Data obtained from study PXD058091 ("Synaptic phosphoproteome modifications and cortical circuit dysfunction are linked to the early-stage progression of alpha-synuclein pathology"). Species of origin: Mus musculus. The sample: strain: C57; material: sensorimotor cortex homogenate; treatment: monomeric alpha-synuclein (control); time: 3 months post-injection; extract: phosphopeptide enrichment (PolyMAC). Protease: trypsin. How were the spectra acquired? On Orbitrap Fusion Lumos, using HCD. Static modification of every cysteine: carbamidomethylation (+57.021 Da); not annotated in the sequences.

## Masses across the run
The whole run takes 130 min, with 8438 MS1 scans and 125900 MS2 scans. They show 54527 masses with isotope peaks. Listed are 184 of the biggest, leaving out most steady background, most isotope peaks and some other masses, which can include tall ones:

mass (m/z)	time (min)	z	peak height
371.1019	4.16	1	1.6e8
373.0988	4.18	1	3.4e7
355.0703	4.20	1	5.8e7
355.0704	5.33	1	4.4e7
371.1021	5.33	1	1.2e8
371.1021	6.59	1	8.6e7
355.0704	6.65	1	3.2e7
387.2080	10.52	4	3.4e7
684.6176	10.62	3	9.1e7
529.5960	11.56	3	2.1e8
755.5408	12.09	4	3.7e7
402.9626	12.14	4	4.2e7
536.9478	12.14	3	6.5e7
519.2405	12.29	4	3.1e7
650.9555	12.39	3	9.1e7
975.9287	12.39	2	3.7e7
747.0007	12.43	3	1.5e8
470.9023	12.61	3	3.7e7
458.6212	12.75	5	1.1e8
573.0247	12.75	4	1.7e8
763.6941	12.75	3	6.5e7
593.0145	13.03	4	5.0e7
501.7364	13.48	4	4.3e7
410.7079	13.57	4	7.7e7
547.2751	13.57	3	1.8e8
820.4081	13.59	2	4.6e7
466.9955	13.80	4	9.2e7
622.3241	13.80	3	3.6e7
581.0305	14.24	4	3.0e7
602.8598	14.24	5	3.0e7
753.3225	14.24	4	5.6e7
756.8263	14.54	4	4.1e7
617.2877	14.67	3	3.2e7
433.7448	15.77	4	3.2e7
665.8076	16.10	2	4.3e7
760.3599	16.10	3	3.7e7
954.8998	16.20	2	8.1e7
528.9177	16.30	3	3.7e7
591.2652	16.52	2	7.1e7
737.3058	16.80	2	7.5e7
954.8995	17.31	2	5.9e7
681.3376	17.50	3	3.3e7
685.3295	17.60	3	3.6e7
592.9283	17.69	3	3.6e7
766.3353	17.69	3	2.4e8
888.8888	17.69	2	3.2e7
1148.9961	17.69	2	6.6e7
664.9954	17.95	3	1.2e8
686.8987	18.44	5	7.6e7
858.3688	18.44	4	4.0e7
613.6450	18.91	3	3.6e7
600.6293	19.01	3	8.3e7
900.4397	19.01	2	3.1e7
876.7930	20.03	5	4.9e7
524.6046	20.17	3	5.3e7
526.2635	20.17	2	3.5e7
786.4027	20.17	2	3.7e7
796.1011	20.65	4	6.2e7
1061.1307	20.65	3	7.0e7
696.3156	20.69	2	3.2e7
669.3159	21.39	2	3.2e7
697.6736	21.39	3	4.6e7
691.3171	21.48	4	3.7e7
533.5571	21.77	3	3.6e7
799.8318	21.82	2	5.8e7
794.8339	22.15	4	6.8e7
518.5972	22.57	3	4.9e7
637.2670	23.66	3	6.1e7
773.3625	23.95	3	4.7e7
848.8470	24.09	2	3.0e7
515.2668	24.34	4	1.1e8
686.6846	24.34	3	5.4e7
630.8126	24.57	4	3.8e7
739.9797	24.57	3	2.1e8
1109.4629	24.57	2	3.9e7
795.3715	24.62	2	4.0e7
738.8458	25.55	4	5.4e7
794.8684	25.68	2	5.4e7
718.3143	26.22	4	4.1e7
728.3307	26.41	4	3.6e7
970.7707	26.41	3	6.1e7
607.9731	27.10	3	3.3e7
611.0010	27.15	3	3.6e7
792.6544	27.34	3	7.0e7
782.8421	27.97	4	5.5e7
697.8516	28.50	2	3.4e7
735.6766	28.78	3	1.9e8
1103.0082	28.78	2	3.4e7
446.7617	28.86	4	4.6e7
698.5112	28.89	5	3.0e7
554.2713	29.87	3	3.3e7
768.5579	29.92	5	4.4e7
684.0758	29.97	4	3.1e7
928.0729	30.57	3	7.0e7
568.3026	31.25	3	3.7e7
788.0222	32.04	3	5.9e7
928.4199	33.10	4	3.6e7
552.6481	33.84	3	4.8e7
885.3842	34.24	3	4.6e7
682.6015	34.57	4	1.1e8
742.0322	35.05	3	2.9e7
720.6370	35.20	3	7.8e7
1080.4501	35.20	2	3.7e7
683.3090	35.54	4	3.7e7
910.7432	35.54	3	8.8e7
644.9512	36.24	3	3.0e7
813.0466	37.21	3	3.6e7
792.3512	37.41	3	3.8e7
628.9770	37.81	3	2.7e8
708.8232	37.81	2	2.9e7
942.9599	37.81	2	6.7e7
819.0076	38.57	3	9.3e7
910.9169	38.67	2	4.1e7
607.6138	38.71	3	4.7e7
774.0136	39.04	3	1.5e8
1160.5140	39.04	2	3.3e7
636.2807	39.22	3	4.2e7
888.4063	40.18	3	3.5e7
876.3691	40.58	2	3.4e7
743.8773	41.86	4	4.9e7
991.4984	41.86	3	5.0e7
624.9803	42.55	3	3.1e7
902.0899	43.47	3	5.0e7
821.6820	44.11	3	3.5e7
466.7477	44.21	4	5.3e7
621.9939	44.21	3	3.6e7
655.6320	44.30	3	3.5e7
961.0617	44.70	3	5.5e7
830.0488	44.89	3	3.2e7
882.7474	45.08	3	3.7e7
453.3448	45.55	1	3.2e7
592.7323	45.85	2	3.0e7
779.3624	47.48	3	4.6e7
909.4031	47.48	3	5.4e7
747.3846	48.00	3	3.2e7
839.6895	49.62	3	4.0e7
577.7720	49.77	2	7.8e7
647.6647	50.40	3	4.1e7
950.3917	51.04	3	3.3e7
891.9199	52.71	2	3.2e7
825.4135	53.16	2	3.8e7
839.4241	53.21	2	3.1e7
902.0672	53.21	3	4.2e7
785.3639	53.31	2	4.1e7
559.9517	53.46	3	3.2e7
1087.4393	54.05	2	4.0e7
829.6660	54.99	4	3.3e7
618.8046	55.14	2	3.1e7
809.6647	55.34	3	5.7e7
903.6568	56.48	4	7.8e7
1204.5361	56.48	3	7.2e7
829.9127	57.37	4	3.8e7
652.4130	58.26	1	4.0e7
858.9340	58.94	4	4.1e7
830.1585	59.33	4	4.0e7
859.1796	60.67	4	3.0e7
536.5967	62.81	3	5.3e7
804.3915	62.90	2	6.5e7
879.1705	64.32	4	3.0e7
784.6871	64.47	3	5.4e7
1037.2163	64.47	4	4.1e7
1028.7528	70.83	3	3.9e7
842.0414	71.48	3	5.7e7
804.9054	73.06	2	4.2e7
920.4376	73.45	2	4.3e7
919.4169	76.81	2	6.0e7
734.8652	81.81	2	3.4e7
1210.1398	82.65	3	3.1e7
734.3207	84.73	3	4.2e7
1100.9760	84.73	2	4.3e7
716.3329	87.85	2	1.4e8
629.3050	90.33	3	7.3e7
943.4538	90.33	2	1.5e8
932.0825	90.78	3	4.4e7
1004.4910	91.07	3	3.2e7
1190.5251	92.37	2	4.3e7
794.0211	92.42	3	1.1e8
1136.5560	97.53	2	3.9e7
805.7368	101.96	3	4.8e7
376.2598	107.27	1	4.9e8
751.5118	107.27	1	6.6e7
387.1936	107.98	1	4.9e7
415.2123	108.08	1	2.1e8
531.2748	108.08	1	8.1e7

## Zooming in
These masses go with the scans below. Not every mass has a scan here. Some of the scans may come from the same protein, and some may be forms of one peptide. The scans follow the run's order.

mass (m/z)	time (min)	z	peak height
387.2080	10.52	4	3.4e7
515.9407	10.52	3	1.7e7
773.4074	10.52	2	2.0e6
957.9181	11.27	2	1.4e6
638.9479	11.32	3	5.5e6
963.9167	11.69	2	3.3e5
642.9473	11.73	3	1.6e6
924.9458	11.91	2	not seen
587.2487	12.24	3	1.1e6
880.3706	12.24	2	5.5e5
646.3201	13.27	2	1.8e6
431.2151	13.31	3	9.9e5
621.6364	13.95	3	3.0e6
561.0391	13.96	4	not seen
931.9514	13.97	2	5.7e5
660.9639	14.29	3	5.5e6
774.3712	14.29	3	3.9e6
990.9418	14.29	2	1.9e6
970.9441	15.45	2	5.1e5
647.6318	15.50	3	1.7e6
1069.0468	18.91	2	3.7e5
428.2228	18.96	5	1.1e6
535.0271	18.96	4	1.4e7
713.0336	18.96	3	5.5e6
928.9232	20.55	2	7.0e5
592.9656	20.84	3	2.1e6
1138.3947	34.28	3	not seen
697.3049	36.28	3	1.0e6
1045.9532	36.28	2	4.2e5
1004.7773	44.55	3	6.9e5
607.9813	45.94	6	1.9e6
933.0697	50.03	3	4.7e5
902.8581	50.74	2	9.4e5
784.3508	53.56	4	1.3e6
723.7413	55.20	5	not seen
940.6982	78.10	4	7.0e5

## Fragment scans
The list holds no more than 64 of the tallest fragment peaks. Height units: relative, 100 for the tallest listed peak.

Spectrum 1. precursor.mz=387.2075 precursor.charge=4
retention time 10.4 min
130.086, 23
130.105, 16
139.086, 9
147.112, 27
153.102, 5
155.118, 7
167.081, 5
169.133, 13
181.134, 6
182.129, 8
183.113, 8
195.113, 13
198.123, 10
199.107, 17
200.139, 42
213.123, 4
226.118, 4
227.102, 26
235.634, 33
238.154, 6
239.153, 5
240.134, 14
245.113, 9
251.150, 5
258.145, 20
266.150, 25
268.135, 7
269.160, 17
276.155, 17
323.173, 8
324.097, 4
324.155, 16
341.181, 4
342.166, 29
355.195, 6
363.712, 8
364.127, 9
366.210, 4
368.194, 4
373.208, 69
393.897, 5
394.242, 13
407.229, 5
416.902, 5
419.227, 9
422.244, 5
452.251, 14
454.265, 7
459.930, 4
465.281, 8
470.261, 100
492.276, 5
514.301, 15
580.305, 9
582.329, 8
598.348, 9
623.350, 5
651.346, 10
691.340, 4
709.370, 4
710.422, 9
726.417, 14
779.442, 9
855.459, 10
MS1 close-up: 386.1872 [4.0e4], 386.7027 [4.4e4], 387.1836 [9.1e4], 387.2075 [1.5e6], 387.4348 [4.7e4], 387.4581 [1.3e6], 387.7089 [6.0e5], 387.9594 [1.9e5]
ID: AKS(ph)PVKEGAKPPEK
Estimated confidence: high
Protein: Neurofilament heavy polypeptide (Nefh, P19246)
Assigned peaks:
y1-NH3	130.086
y1	147.112
b2-H2O	182.129
b2-NH3	183.113
internal PP	195.113
internal PE-CO	199.107
b2	200.139
internal PE	227.102
y4++	235.634
y2-H2O	258.145
b3-H3PO4	269.160
y2	276.155
internal PPE	324.155
y3-H2O	355.195
y7++	363.712
internal S(ph)PV	364.127
b4-H3PO4	366.210
y3	373.208
y11+++	393.897
internal AKPP	394.242
y8-H2O++	419.227
y4-H2O	452.251
internal PVKE	454.265
b5-H3PO4	465.281
y4	470.261
y9++	492.276
internal PVKEGA	582.329
y5	598.348
b13-H2O++	691.340
y7	726.417
b8-H3PO4	779.442
y8	855.459

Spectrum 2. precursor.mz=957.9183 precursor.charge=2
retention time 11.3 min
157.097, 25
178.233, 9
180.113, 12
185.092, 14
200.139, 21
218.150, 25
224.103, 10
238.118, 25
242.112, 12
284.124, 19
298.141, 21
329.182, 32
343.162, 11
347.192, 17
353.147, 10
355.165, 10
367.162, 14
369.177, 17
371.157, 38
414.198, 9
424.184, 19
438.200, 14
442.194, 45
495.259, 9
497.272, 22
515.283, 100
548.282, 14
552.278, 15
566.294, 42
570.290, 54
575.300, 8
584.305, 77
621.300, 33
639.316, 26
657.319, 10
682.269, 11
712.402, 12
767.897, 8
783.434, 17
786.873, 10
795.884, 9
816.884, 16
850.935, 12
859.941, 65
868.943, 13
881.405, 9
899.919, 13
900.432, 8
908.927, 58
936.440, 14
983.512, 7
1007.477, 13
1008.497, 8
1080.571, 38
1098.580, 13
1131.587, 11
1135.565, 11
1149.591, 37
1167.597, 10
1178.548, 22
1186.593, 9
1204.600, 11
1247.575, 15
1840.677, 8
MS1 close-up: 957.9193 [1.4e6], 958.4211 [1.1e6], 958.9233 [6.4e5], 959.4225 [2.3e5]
ID: SPGEAKS(ph)PAEAKS(ph)PAEAK
Estimated confidence: high
Protein: Neurofilament heavy polypeptide (Nefh, P19246)
Assigned peaks:
a2	157.097
b2	185.092
y2-H2O	200.139
y2	218.150
b3-H2O	224.103
b3	242.112
internal PGE	284.124
internal PAE	298.141
y3-H2O	329.182
a4	343.162
y3	347.192
b4-H2O	353.147
internal PAEA	369.177
b4	371.157
a5	414.198
b5-H2O	424.184
b5	442.194
y5-H2O	497.272
y5	515.283
b6-H2O	552.278
b6	570.290
y6-H3PO4	584.305
b7-H3PO4	639.316
y6	682.269
y7-H3PO4	712.402
y8-H3PO4	783.434
y16-H3PO4++	816.884
y8	881.405
prec-H3PO4++	908.927
b10-H3PO4	936.440
y10-H3PO4	983.512
b11-H3PO4	1007.477
y11-H3PO4	1080.571
b12-H3PO4	1135.565
y11	1178.548
y12-H3PO4	1247.575

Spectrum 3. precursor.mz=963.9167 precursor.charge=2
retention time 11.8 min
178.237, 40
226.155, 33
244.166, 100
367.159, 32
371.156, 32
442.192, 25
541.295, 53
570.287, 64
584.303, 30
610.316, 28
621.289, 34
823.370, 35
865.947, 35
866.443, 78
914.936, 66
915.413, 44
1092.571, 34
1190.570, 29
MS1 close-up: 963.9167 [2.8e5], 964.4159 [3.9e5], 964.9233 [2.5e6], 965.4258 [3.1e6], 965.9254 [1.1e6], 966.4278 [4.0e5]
ID: SPGEAKS(ph)PGEAKS(ph)PAEPK
Estimated confidence: fairly high
Protein: Neurofilament heavy polypeptide (Nefh, P19246)
Assigned peaks:
y2-H2O	226.155
y2	244.166
b4	371.156
b5	442.192
y5	541.295
b6	570.287
y6-H3PO4	610.316
prec-H3PO4++	914.936
y11-H3PO4	1092.571

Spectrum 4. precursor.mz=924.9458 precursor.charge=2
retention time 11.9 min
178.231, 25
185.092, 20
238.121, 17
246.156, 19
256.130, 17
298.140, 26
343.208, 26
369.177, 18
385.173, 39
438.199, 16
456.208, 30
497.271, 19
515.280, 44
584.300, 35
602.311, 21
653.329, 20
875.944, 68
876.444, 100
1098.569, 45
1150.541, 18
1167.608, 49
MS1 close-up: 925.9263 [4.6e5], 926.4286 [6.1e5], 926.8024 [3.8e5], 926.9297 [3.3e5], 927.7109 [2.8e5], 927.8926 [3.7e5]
ID: SPAEAKS(ph)PAEAKSPAEAK
Estimated confidence: fairly high
Protein: Neurofilament heavy polypeptide (Nefh, P19246)
Assigned peaks:
b2	185.092
b3-H2O	238.121
b3	256.130
internal PAE	298.140
internal PAEA	369.177
b4	385.173
b5-H2O	438.199
b5	456.208
y5-H2O	497.271
y5	515.280
b6	584.300
y6	602.311
b7-H3PO4	653.329
prec-H3PO4++	875.944
prec-H3PO4++ isotope	876.444
y11	1098.569
y12-H3PO4	1167.608

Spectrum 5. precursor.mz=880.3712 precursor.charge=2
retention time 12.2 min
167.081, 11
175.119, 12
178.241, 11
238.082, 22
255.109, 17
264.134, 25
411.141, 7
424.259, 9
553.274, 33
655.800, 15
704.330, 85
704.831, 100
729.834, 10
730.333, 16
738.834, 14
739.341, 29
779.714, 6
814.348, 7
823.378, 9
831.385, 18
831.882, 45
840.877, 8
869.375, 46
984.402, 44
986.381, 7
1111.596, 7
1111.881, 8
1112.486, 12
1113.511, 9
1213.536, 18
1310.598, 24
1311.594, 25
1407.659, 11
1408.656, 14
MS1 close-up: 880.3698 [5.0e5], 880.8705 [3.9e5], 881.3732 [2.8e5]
ID: GQS(ph)PPTKDGGSDYQSR
Estimated confidence: high
Protein: Misshapen-like kinase 1 (Mink1, Q9JM52)
Assigned peaks:
y1	175.119
b3-H3PO4	255.109
internal PPTK	424.259
y4	553.274
y12++	655.800
y13++	704.330
y13++ isotope	704.831
y14-H3PO4++	738.834
prec-H3PO4++	831.385
y8	869.375
y9	984.402
y10	1112.486
y11	1213.536
y12	1310.598
y12 isotope	1311.594
y13	1407.659
y13 isotope	1408.656

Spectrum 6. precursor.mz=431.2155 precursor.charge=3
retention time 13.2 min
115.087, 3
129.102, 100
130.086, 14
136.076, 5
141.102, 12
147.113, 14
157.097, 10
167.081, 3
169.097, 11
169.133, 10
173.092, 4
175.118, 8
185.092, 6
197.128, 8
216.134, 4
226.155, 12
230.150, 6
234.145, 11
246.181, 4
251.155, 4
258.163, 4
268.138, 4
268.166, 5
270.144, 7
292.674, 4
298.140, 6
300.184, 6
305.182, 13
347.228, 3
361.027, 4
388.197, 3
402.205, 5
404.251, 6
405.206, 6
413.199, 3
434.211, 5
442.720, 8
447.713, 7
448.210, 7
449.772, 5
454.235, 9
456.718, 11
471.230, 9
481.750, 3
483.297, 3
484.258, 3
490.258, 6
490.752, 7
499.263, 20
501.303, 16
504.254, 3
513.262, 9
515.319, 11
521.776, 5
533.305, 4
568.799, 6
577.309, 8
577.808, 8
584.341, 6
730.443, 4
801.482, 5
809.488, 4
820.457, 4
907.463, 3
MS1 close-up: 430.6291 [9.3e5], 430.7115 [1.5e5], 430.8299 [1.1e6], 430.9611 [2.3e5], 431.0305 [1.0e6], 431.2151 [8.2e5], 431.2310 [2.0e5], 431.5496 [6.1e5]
ID: SPAEPKS(ph)PATVK
Estimated confidence: high
Protein: Neurofilament heavy polypeptide (Nefh, P19246)
Assigned peaks:
y1-H2O	129.102
y1-NH3	130.086
y1	147.113
a2	157.097
b2-H2O	167.081
b2	185.092
y2	246.181
y5++	258.163
y6-H3PO4++	292.674
y3	347.228
y11+++	402.205
y8++	454.235
y5	515.319
y6-H3PO4	584.341
y8-H3PO4	809.488
y8	907.463

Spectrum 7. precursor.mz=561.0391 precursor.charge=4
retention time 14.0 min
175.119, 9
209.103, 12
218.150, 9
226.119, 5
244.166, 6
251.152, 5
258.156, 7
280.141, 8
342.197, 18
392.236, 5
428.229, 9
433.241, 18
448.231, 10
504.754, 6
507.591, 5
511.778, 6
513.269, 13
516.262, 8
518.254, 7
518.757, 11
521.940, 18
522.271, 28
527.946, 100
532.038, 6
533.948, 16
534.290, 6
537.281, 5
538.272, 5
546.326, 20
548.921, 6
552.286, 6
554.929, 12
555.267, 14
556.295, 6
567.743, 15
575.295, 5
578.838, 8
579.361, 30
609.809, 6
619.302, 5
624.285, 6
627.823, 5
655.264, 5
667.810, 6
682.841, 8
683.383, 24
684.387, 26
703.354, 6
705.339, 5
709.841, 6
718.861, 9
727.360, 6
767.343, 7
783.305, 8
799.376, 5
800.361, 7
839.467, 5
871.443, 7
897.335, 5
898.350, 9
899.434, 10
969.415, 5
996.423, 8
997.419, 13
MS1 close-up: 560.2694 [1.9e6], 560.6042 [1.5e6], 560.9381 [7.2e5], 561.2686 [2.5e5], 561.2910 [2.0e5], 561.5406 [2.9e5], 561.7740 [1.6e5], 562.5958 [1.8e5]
ID: HAAPAPSAKSS(ph)PSKHQPPPIR
Estimated confidence: low
Other contenders: HAAPAPSAKS(ph)SPSKHQPPPIR - very low
Localization is not certain.
Protein: Dihydropyrimidinase-related protein 1 (Crmp1, P97427), if the peptide is right
Assigned peaks (best match):
y1	175.119
b2	209.103
b3	280.141
b5	448.231
y14+++	537.281
b16+++	554.929
b16+++ isotope	555.267
y10++	578.838
y5	579.361
b8	703.354
b15-H3PO4++	718.861

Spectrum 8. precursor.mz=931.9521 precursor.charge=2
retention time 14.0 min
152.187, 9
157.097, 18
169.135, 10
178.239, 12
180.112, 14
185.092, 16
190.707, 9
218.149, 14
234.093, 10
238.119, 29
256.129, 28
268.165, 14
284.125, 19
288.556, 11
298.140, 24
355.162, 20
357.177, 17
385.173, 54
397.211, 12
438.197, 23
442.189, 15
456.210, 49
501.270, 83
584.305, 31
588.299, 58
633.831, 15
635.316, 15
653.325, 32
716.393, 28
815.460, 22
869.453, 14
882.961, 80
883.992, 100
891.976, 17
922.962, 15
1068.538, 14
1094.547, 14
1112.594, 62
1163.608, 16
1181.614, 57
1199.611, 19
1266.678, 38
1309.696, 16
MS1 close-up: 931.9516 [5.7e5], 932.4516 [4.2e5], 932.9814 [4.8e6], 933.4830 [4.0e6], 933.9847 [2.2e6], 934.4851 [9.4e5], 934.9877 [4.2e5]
ID: SPAEAKS(ph)PAEVKSPGEAK
Estimated confidence: high
Protein: Neurofilament heavy polypeptide (Nefh, P19246)
Assigned peaks:
a2	157.097
b2	185.092
y2	218.149
b3-H2O	238.119
b3	256.129
internal PGE	284.125
internal PAE	298.140
internal PGEA	355.162
a4	357.177
b4	385.173
internal PAEV	397.211
b5-H2O	438.197
b5	456.210
y5	501.270
b6	584.305
y6	588.299
b7-H3PO4	653.325
y7	716.393
y8	815.460
prec-H3PO4++	882.961
y11	1112.594
y12-H3PO4	1181.614

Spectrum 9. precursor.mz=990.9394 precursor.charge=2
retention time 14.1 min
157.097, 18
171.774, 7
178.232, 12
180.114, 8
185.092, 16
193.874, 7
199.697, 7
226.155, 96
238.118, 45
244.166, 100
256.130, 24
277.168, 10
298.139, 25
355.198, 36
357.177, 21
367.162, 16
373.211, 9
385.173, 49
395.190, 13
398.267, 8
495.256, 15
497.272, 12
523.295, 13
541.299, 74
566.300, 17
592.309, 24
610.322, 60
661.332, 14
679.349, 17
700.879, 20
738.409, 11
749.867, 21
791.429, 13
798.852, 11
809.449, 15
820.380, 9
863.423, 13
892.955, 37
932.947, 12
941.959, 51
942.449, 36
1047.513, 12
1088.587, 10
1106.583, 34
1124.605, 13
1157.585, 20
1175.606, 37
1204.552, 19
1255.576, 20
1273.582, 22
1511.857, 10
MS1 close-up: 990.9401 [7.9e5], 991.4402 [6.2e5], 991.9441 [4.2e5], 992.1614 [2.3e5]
ID: SPAEPKS(ph)PAEAKS(ph)PAEPK
Estimated confidence: high
Protein: Neurofilament heavy polypeptide (Nefh, P19246)
Assigned peaks:
a2	157.097
b2	185.092
y2-H2O	226.155
b3-H2O	238.118
y2	244.166
b3	256.130
internal PAE	298.139
y3-H2O	355.198
a4	357.177
b4-H2O	367.162
y3	373.211
b4	385.173
internal PAEP	395.190
internal PAEAK	497.272
y5-H2O	523.295
y5	541.299
b6-H2O	592.309
b6	610.322
b7-H3PO4	679.349
y7-H3PO4	738.409
y14-H3PO4++	749.867
y14++	798.852
y8-H3PO4	809.449
b16-H3PO4++	820.380
prec-H3PO4++	941.959
b11-H3PO4	1047.513
y11-H3PO4	1106.583
b12-H3PO4	1175.606
y11	1204.552
b12-H2O	1255.576
b12	1273.582

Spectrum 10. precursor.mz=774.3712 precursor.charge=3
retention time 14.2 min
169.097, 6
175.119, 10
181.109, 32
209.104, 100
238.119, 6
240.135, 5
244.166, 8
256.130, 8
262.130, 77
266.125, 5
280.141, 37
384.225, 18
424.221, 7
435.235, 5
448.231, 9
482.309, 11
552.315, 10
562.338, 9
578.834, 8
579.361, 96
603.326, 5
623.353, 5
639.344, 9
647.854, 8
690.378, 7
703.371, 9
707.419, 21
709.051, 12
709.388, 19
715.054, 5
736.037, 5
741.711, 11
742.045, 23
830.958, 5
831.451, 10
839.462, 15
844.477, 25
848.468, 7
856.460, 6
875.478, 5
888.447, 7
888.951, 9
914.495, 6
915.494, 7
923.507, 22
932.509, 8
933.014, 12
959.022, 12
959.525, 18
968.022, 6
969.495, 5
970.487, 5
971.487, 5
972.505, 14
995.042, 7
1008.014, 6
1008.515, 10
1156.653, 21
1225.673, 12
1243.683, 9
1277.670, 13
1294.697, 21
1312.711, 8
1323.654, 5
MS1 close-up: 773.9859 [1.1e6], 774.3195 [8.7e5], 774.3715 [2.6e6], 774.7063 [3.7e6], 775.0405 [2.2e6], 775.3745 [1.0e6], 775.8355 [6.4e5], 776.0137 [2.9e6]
ID: HAAPAPS(ph)AKSS(ph)PSKHQPPPIR
Estimated confidence: low
Other contenders: HAAPAPSAKS(ph)S(ph)PSKHQPPPIR - very low; HAAPAPS(ph)AKS(ph)SPSKHQPPPIR - very low
Localization is not certain.
Protein: Dihydropyrimidinase-related protein 1 (Crmp1, P97427)
Assigned peaks (best match):
internal AP	169.097
y1	175.119
a2	181.109
b2	209.104
internal AAP	240.135
b3-H2O	262.130
internal HQ	266.125
b3	280.141
b5	448.231
y4	482.309
y5-NH3	562.338
y10++	578.834
y5	579.361
y6	707.419
prec-H3PO4+++	741.711
prec-H3PO4+++ isotope	742.045
y7	844.477
y16-H3PO4++	888.447
y16-H3PO4++ isotope	888.951
y18-H3PO4++	972.505
y19-H3PO4++	1008.014
y19-H3PO4++ isotope	1008.515
y10	1156.653
y11-H3PO4	1225.673
y12-H3PO4	1312.711
y11	1323.654

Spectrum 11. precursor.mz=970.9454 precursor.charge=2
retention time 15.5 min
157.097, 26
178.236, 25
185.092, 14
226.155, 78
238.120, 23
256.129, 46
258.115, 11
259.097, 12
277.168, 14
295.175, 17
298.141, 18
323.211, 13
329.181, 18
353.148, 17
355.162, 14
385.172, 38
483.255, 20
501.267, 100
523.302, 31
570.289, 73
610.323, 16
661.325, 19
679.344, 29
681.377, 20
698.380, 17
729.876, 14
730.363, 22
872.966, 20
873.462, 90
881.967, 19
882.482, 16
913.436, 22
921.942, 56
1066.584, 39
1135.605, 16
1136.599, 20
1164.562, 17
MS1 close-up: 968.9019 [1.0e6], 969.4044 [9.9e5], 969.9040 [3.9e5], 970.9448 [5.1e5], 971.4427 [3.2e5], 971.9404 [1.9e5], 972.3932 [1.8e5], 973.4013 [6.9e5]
ID: SPAEPKS(ph)PATVKS(ph)PGEAK
Estimated confidence: fairly high
Protein: Neurofilament heavy polypeptide (Nefh, P19246)
Assigned peaks:
a2	157.097
b2	185.092
internal PK	226.155
b3-H2O	238.120
b3	256.129
internal PAE	298.141
y3-H2O	329.181
internal PGEA	355.162
b4	385.172
y5-H2O	483.255
y5	501.267
y6-H3PO4	570.289
b6	610.323
b7-H3PO4	679.344
y7-H3PO4	698.380
y14-H3PO4++	729.876
prec-H3PO4++	921.942
y11-H3PO4	1066.584
y11	1164.562

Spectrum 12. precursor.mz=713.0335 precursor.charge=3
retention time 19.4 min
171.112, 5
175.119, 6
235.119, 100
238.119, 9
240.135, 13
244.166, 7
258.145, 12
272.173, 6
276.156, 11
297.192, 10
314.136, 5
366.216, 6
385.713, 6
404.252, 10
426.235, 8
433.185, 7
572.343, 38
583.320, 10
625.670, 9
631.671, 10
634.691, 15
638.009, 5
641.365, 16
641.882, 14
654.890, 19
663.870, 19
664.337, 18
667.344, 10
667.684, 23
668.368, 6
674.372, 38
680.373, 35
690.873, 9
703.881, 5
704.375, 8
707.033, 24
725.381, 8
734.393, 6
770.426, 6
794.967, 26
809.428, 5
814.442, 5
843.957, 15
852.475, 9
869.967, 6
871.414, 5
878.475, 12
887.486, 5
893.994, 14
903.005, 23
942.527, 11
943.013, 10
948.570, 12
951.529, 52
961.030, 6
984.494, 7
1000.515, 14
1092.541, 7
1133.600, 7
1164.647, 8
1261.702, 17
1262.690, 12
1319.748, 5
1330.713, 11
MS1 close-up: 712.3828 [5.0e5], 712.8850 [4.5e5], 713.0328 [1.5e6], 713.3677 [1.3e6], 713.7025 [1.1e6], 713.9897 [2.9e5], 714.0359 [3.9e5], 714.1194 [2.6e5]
ID: HPTDIRPPEQVKS(ph)PAKEK
Estimated confidence: high
Protein: Neurofilament heavy polypeptide (Nefh, P19246)
Assigned peaks:
b2	235.119
y2-H2O	258.145
y2	276.156
internal PAK	297.192
internal PTD	314.136
y3	404.252
internal PAKE	426.235
b4-H2O	433.185
y5	572.343
internal PTDIR	583.320
y6-H3PO4	641.365
y17+++	667.344
y17+++ isotope	667.684
prec-H3PO4+++	680.373
b12-H2O++	690.873
prec-H2O+++	707.033
b13-H3PO4++	734.393
y14-H3PO4++	794.967
y14++	843.957
y15-H3PO4++	852.475
y16-H3PO4++	903.005
y17-H3PO4++	951.529
y17++	1000.515
y12-H3PO4	1319.748

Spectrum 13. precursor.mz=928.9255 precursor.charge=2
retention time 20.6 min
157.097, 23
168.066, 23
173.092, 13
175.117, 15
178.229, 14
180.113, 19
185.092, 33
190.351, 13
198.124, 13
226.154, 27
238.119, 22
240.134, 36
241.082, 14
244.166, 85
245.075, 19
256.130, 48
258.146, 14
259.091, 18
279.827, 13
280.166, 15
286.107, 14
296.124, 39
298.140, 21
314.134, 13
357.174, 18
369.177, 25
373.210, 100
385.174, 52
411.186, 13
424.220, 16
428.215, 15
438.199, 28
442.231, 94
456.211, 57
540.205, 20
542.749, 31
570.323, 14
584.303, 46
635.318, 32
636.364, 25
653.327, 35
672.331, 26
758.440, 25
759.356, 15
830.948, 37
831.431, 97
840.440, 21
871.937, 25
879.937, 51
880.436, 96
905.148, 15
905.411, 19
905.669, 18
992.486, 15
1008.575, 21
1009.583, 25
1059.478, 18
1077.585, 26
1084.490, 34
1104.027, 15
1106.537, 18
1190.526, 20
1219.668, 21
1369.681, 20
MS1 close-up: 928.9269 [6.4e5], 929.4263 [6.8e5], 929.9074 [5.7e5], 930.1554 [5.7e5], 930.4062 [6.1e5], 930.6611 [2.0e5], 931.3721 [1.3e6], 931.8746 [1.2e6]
ID: SPAEAKS(ph)PIEVKS(ph)PEK
Estimated confidence: high
Protein: Neurofilament heavy polypeptide (Nefh, P19246)
Assigned peaks:
a2	157.097
b2	185.092
b3-H2O	238.119
b3	256.130
y2-H2O	258.146
internal PAE	298.140
a4	357.174
internal PAEA	369.177
y3	373.210
b4	385.174
a5	428.215
b5-H2O	438.199
y4-H3PO4	442.231
b5	456.211
y4	540.205
y5-H3PO4	570.323
b6	584.303
b7-H3PO4	653.327
prec-H3PO4++	879.937
prec-H3PO4++ isotope	880.436
b10-H3PO4	992.486
y9-H3PO4	1008.575
y9-H3PO4 isotope	1009.583
y9	1106.537
b12-H3PO4	1219.668

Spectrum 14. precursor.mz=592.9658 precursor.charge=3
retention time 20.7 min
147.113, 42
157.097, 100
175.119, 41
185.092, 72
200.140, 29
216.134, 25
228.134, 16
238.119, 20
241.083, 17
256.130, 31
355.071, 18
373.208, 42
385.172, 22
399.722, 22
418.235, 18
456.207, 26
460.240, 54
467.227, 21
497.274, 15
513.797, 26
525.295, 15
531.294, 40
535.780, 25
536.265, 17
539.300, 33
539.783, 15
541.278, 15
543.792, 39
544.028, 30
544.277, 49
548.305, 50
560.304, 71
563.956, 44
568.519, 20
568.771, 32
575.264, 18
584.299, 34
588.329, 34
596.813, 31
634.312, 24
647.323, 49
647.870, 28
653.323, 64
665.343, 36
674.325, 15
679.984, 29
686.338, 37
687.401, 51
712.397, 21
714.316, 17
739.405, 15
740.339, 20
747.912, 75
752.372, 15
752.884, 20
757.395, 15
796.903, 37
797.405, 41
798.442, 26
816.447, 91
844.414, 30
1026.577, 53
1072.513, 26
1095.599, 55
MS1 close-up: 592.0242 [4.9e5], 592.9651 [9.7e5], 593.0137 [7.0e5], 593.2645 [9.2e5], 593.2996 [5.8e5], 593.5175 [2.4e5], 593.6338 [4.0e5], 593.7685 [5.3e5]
Compared with scan 13, this peptide measures about 79.96 Da lighter. The peaks in common include that scan's b2, b3, b4, b5, b6 and y3. Moved by the same mass: that scan's y4 to 460.240, y9 to 1026.577.
ID: SPAEAKS(ph)PIEVKSPEK
Estimated confidence: high
Protein: Neurofilament heavy polypeptide (Nefh, P19246)
Assigned peaks:
y1	147.113
a2	157.097
b2	185.092
internal AK	200.140
internal KS	216.134
a3	228.134
b3-H2O	238.119
b3	256.130
y3	373.208
b4	385.172
y7-H2O++	399.722
b5	456.207
y4	460.240
internal PAEAK	497.274
y9++	513.797
y10-H3PO4++	548.305
prec-H3PO4+++	560.304
y15+++	563.956
b6	584.299
y5	588.329
y12-H3PO4++	647.870
b7-H3PO4	653.323
y6	687.401
y13-H3PO4++	712.397
y14-H3PO4++	747.912
y13-H2O++	752.372
y14++	796.903
y14++ isotope	797.405
y7-H2O	798.442
y7	816.447
y9	1026.577
y10-H3PO4	1095.599

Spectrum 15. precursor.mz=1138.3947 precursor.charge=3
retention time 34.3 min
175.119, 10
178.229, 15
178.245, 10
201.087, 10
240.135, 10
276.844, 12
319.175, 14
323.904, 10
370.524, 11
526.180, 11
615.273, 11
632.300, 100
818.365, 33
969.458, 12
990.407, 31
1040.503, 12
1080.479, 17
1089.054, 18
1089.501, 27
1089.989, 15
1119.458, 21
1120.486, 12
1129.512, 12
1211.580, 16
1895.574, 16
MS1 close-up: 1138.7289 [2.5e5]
ID: no peptide assigned

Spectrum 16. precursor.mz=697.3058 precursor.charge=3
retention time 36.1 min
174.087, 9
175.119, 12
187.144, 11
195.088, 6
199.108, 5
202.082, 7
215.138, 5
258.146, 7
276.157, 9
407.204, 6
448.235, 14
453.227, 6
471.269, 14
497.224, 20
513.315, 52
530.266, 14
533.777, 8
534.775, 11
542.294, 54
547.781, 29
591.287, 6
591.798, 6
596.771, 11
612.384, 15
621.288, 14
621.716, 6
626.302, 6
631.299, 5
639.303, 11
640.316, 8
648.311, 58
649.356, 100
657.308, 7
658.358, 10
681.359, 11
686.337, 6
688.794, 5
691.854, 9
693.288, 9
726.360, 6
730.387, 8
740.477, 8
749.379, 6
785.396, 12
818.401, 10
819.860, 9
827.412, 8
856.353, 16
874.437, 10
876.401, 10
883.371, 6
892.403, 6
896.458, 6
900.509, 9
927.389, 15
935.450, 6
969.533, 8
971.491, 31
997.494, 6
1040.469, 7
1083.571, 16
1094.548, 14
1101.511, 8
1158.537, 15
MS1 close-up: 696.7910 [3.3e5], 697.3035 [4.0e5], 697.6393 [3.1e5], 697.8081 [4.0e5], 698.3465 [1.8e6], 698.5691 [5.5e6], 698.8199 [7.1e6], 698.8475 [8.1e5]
ID: RTSETS(ph)IS(ph)PPGSSIGSPNR
Estimated confidence: very low
Other contenders: RTSET(ph)SIS(ph)PPGSSIGSPNR - very low; RTS(ph)ETSIS(ph)PPGSSIGSPNR - very low; RT(ph)SETSIS(ph)PPGSSIGSPNR - very low
Localization is not certain.
Protein: Actin-binding LIM protein 3 (Ablim3, Q69ZX8), if the peptide is right
Assigned peaks (best match):
y1	175.119
y5	530.266
y11++	534.775
y7	730.387
y9	874.437
y10	971.491

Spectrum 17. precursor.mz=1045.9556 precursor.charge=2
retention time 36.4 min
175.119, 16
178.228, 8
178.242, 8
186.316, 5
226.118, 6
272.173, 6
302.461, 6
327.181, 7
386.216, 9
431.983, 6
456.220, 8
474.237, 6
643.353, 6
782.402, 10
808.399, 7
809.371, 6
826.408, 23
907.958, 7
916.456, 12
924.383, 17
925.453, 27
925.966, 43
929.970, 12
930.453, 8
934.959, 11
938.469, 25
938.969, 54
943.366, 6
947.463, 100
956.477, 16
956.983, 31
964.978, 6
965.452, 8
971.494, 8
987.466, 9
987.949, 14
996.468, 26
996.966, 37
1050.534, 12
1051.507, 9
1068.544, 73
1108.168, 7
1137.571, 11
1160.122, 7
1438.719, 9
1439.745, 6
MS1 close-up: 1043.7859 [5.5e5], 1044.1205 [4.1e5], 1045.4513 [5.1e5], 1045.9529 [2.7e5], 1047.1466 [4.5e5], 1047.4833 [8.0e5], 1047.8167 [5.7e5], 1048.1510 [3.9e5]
ID: RTS(ph)ETSIS(ph)PPGSSIGSPNR as its M+1 isotope
Estimated confidence: low
Other contenders: RT(ph)SETSIS(ph)PPGSSIGSPNR as its M+1 isotope - very low; RTSET(ph)SIS(ph)PPGSSIGSPNR as its M+1 isotope - very low; RTSETS(ph)IS(ph)PPGSSIGSPNR as its M+1 isotope - very low
Localization is not certain.
Protein: Actin-binding LIM protein 3 (Ablim3, Q69ZX8)
Assigned peaks (best match):
y1	175.119
b3-H3PO4	327.181
y3	386.216
b4-H3PO4	456.220
y6	643.353
b8-H3PO4	924.383
y10	971.494
prec-H3PO4++	996.468
prec-H3PO4++ isotope	996.966
y11-H2O	1050.534
y11-NH3	1051.507
y11	1068.544
y12-H3PO4	1137.571
y15-H3PO4	1438.719

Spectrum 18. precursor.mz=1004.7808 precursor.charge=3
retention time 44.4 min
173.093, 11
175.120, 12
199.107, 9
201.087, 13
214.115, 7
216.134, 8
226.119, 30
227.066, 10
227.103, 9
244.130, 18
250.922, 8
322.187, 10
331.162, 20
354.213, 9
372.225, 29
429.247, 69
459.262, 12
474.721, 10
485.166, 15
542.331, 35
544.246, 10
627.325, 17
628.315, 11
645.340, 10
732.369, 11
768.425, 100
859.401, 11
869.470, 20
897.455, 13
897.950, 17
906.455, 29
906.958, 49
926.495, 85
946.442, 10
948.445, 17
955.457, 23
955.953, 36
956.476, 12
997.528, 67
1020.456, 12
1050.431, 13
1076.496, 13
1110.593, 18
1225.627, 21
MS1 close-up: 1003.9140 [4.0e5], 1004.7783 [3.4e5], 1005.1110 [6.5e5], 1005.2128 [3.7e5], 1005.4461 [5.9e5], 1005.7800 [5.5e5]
ID: SKDKWSTDQEDGS(ph)DQDLAGTPELGPQK
Estimated confidence: high
Protein: Protein cordon-bleu (Cobl, Q5NBX1)
Assigned peaks:
b2-NH3	199.107
b2	216.134
internal PQ	226.119
internal PE	227.103
internal KD	244.130
b3	331.162
y3-H2O	354.213
y3	372.225
y4	429.247
b4	459.262
b8++	474.721
y5	542.331
b5-H2O	627.325
b5-NH3	628.315
b5	645.340
b6	732.369
y7	768.425
y8	869.470
y9	926.495
b8	948.445
y10	997.528
b9	1076.496
y12	1225.627

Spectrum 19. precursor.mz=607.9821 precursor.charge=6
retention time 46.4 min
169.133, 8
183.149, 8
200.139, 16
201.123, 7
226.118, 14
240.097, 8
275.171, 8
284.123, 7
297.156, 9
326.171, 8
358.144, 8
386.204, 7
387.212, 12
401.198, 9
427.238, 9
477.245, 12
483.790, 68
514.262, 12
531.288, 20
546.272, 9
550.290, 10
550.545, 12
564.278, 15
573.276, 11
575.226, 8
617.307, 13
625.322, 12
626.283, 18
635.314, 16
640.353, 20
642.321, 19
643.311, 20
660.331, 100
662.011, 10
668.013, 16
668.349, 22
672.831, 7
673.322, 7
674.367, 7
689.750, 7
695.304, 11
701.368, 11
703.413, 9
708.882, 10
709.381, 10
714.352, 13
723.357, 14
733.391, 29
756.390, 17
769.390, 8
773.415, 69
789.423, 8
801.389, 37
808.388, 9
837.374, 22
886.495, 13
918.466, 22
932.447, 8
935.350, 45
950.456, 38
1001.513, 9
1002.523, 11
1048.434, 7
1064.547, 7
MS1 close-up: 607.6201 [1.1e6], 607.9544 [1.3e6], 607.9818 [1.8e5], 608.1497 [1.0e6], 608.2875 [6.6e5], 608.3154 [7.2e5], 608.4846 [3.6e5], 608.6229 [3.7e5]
ID: AKPLDVKS(ph)PEAQTPVQEEAKHPTDIRPPEQVK
Estimated confidence: fairly high
Protein: Neurofilament heavy polypeptide (Nefh, P19246)
Assigned peaks:
b2	200.139
internal PLD	326.171
y11+++	427.238
y8++	483.790
b10-H2O++	564.278
b10++	573.276
y16+++	625.322
y11++	640.353
y17+++	668.013
y17+++ isotope	668.349
b12++	672.831
b13-H3PO4++	674.367
y12++	708.882
y12++ isotope	709.381
b13-H2O++	714.352
b13++	723.357
y19+++	733.391
y17++	1001.513

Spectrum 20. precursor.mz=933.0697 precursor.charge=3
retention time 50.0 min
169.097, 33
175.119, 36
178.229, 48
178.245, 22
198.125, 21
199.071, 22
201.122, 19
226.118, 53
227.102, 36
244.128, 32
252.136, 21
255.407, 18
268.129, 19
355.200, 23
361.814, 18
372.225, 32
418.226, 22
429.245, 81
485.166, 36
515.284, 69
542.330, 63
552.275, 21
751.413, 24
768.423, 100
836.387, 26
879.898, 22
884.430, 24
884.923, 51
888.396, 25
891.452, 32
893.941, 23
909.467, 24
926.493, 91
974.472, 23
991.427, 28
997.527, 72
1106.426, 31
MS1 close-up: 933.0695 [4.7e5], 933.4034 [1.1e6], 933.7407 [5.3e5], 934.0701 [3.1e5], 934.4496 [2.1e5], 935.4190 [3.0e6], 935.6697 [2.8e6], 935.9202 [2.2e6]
ID: DKWS(ph)TDQEDGSDQDLAGTPELGPQK
Estimated confidence: low
Other contenders: DKWST(ph)DQEDGSDQDLAGTPELGPQK - very low; DKWSTDQEDGS(ph)DQDLAGTPELGPQK - very low
Localization is not certain.
Protein: Protein cordon-bleu (Cobl, Q5NBX1)
Assigned peaks (best match):
b2-H2O	226.118
b2-NH3	227.102
b2	244.128
y3-NH3	355.200
y3	372.225
y4	429.245
y5	542.330
y7	768.423
y9-NH3	909.467
y9	926.493
y10	997.527

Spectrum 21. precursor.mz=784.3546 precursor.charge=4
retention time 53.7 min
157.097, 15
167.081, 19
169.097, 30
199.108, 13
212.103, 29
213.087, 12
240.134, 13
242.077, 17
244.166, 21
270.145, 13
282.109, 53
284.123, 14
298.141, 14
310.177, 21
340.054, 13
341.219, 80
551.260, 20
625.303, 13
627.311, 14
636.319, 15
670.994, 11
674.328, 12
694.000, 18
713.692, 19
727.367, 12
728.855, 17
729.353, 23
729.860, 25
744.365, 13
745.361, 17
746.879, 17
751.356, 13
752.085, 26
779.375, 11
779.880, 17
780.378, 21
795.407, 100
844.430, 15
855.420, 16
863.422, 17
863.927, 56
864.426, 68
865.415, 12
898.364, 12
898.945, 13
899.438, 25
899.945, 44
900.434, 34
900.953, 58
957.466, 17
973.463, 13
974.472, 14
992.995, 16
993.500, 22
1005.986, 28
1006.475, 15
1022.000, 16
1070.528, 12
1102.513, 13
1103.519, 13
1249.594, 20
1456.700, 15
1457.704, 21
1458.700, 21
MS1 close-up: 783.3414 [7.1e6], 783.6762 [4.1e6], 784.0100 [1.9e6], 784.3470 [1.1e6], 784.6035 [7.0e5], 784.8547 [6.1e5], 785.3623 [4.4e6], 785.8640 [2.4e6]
ID: QNS(ph)DPTSEGPGPSPNPPSWVRPDNEAPPK
Estimated confidence: very low
Other contenders: QNSDPTS(ph)EGPGPSPNPPSWVRPDNEAPPK - very low; QNSDPT(ph)SEGPGPSPNPPSWVRPDNEAPPK - very low
Localization is not certain.
Protein: Misshapen-like kinase 1 (Mink1, Q9JM52)
Assigned peaks (best match):
internal GPG	212.103
y2	244.166
internal EGP	284.123
internal EAP	298.141
y3	341.219
y20+++	713.692
y13++	746.879
y14++	795.407
b9-H3PO4	898.364
y16++	900.953
y18++	992.995
y18++ isotope	993.500

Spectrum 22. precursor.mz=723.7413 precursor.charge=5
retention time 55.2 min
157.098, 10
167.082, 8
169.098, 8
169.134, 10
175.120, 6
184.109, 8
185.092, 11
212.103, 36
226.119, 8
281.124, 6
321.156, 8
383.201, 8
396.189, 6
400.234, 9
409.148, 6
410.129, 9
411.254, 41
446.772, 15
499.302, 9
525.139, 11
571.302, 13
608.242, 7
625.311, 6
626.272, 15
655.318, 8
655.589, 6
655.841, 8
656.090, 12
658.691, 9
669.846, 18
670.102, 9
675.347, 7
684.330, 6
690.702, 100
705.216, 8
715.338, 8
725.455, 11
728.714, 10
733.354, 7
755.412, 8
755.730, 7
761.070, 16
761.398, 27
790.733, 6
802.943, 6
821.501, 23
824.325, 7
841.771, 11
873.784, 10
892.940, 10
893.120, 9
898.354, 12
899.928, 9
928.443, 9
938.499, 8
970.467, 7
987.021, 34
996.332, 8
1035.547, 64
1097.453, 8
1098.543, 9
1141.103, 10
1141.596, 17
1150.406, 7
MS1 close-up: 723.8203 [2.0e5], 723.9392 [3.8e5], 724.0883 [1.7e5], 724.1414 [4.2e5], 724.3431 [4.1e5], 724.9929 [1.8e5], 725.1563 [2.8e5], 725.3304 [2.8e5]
ID: QNS(ph)DPTSEGPGPSPNPPSWVRPDNEAPPKVPQR
Estimated confidence: low
Other contenders: QNSDPTS(ph)EGPGPSPNPPSWVRPDNEAPPKVPQR - very low; QNSDPT(ph)SEGPGPSPNPPSWVRPDNEAPPKVPQR - very low; QNSDPTSEGPGPS(ph)PNPPSWVRPDNEAPPKVPQR - very low
Localization is not certain.
Protein: Misshapen-like kinase 1 (Mink1, Q9JM52)
Assigned peaks (best match):
internal PS-CO	157.098
internal PS-H2O	167.082
internal AP	169.098
y1	175.120
internal PN-CO	184.109
internal PS	185.092
internal PN	212.103
internal PQ	226.119
y3-NH3	383.201
internal PSPN	396.189
y3	400.234
y7++	411.254
y8++	446.772
y4	499.302
b4	525.139
y18+++	690.702
b6-H2O	705.216
y19+++	728.714
y20+++	761.070
y20+++ isotope	761.398
y7	821.501
y24+++	873.784
b9-H3PO4	898.354
y16++	938.499
y17++	987.021
b9	996.332
y18++	1035.547
y20++	1141.103
y20++ isotope	1141.596
b11	1150.406

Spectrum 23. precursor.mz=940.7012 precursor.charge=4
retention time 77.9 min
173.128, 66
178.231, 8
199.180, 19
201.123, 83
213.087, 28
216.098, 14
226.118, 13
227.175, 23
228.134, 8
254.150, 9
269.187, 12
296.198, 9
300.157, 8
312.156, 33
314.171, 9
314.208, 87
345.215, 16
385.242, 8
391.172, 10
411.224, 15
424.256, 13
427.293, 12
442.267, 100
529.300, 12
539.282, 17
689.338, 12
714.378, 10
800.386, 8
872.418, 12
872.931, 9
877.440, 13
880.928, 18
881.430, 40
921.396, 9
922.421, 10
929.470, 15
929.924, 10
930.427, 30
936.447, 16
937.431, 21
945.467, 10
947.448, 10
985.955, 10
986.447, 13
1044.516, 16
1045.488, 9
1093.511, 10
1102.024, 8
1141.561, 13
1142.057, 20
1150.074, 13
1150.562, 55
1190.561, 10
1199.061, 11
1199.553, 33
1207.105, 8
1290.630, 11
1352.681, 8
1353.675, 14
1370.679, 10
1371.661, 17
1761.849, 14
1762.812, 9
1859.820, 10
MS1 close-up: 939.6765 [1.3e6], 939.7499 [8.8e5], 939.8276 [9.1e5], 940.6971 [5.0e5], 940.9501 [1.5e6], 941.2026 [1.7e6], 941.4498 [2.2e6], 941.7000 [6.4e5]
ID: SLLLADSNGYTNLPDVVQPSHS(ph)PTEN(deam)SKGQSPPTK
Estimated confidence: fairly high
Protein: Misshapen-like kinase 1 (Mink1, Q9JM52)
Assigned peaks:
a2	173.128
internal LL-CO	199.180
b2	201.123
internal PD	213.087
internal TN	216.098
internal QP	226.118
internal LL	227.175
internal NL	228.134
b3-H2O	296.198
internal LAD	300.157
internal PDV	312.156
internal DVV	314.171
b3	314.208
y3	345.215
internal PDVV	411.224
y4-H2O	424.256
b4	427.293
y4	442.267
y5	529.300
internal PDVVQ	539.282
y7	714.378
y17-H3PO4++	881.430
prec-NH3++++	936.447
y20++	1093.511
y22-H3PO4++	1150.562
y22++	1199.553
y23-H3PO4++	1207.105
y13-H2O	1353.675
y17-H3PO4	1761.849
y17	1859.820

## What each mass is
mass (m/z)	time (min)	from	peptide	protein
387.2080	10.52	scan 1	AKS(ph)PVKEGAKPPEK	Nefh
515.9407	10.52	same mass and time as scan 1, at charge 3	AKS(ph)PVKEGAKPPEK	Nefh
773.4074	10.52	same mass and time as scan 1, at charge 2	AKS(ph)PVKEGAKPPEK	Nefh
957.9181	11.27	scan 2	SPGEAKS(ph)PAEAKS(ph)PAEAK	Nefh
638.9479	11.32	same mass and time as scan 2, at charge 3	SPGEAKS(ph)PAEAKS(ph)PAEAK	Nefh
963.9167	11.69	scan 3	SPGEAKS(ph)PGEAKS(ph)PAEPK	Nefh
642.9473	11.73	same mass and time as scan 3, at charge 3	SPGEAKS(ph)PGEAKS(ph)PAEPK	Nefh
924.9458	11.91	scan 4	SPAEAKS(ph)PAEAKSPAEAK	Nefh
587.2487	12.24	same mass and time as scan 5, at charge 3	GQS(ph)PPTKDGGSDYQSR	Mink1
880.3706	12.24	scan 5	GQS(ph)PPTKDGGSDYQSR	Mink1
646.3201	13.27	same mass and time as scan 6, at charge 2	SPAEPKS(ph)PATVK	Nefh
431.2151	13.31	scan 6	SPAEPKS(ph)PATVK	Nefh
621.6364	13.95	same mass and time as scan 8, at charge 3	SPAEAKS(ph)PAEVKSPGEAK	Nefh
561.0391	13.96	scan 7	HAAPAPSAKSS(ph)PSKHQPPPIR (uncertain)	Crmp1, if the peptide is right
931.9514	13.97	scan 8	SPAEAKS(ph)PAEVKSPGEAK	Nefh
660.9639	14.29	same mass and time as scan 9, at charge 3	SPAEPKS(ph)PAEAKS(ph)PAEPK	Nefh
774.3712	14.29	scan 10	HAAPAPS(ph)AKSS(ph)PSKHQPPPIR (site uncertain)	Crmp1
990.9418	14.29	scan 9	SPAEPKS(ph)PAEAKS(ph)PAEPK	Nefh
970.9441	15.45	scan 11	SPAEPKS(ph)PATVKS(ph)PGEAK	Nefh
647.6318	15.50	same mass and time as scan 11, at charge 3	SPAEPKS(ph)PATVKS(ph)PGEAK	Nefh
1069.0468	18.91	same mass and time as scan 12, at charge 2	HPTDIRPPEQVKS(ph)PAKEK	Nefh
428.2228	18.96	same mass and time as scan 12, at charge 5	HPTDIRPPEQVKS(ph)PAKEK	Nefh
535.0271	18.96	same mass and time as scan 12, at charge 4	HPTDIRPPEQVKS(ph)PAKEK	Nefh
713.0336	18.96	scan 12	HPTDIRPPEQVKS(ph)PAKEK	Nefh
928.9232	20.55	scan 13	SPAEAKS(ph)PIEVKS(ph)PEK	Nefh
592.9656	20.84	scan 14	SPAEAKS(ph)PIEVKSPEK	Nefh
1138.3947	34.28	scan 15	not assigned	-
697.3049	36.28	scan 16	RTSETS(ph)IS(ph)PPGSSIGSPNR (only a guess)	Ablim3, if the peptide is right
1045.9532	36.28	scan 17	RTS(ph)ETSIS(ph)PPGSSIGSPNR as its M+1 isotope (site uncertain)	Ablim3
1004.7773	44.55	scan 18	SKDKWSTDQEDGS(ph)DQDLAGTPELGPQK	Cobl
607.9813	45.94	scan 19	AKPLDVKS(ph)PEAQTPVQEEAKHPTDIRPPEQVK	Nefh
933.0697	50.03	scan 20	DKWS(ph)TDQEDGSDQDLAGTPELGPQK (site uncertain)	Cobl
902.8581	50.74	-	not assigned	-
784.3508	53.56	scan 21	QNS(ph)DPTSEGPGPSPNPPSWVRPDNEAPPK (site uncertain)	Mink1
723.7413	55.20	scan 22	QNS(ph)DPTSEGPGPSPNPPSWVRPDNEAPPKVPQR (site uncertain)	Mink1
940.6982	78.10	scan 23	SLLLADSNGYTNLPDVVQPSHS(ph)PTEN(deam)SKGQSPPTK	Mink1

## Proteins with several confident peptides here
- Scans 1, 2, 3, 4, 6, 8, 9, 11, 12, 13, 14 and 19: 11 peptides of Neurofilament heavy polypeptide (Nefh, P19246). These scans cover residues 547-594, 601-618, 667-684, 745-772 and 813-864 of its 1090 residues.
- Scans 5, 21, 22 and 23: 4 peptides of Misshapen-like kinase 1 (Mink1, Q9JM52). These scans cover residues 642-674 and 873-916 of its 1308 residues.
- Scans 18 and 20: 2 peptides of Protein cordon-bleu (Cobl, Q5NBX1). These scans cover residues 503-529 of its 1337 residues.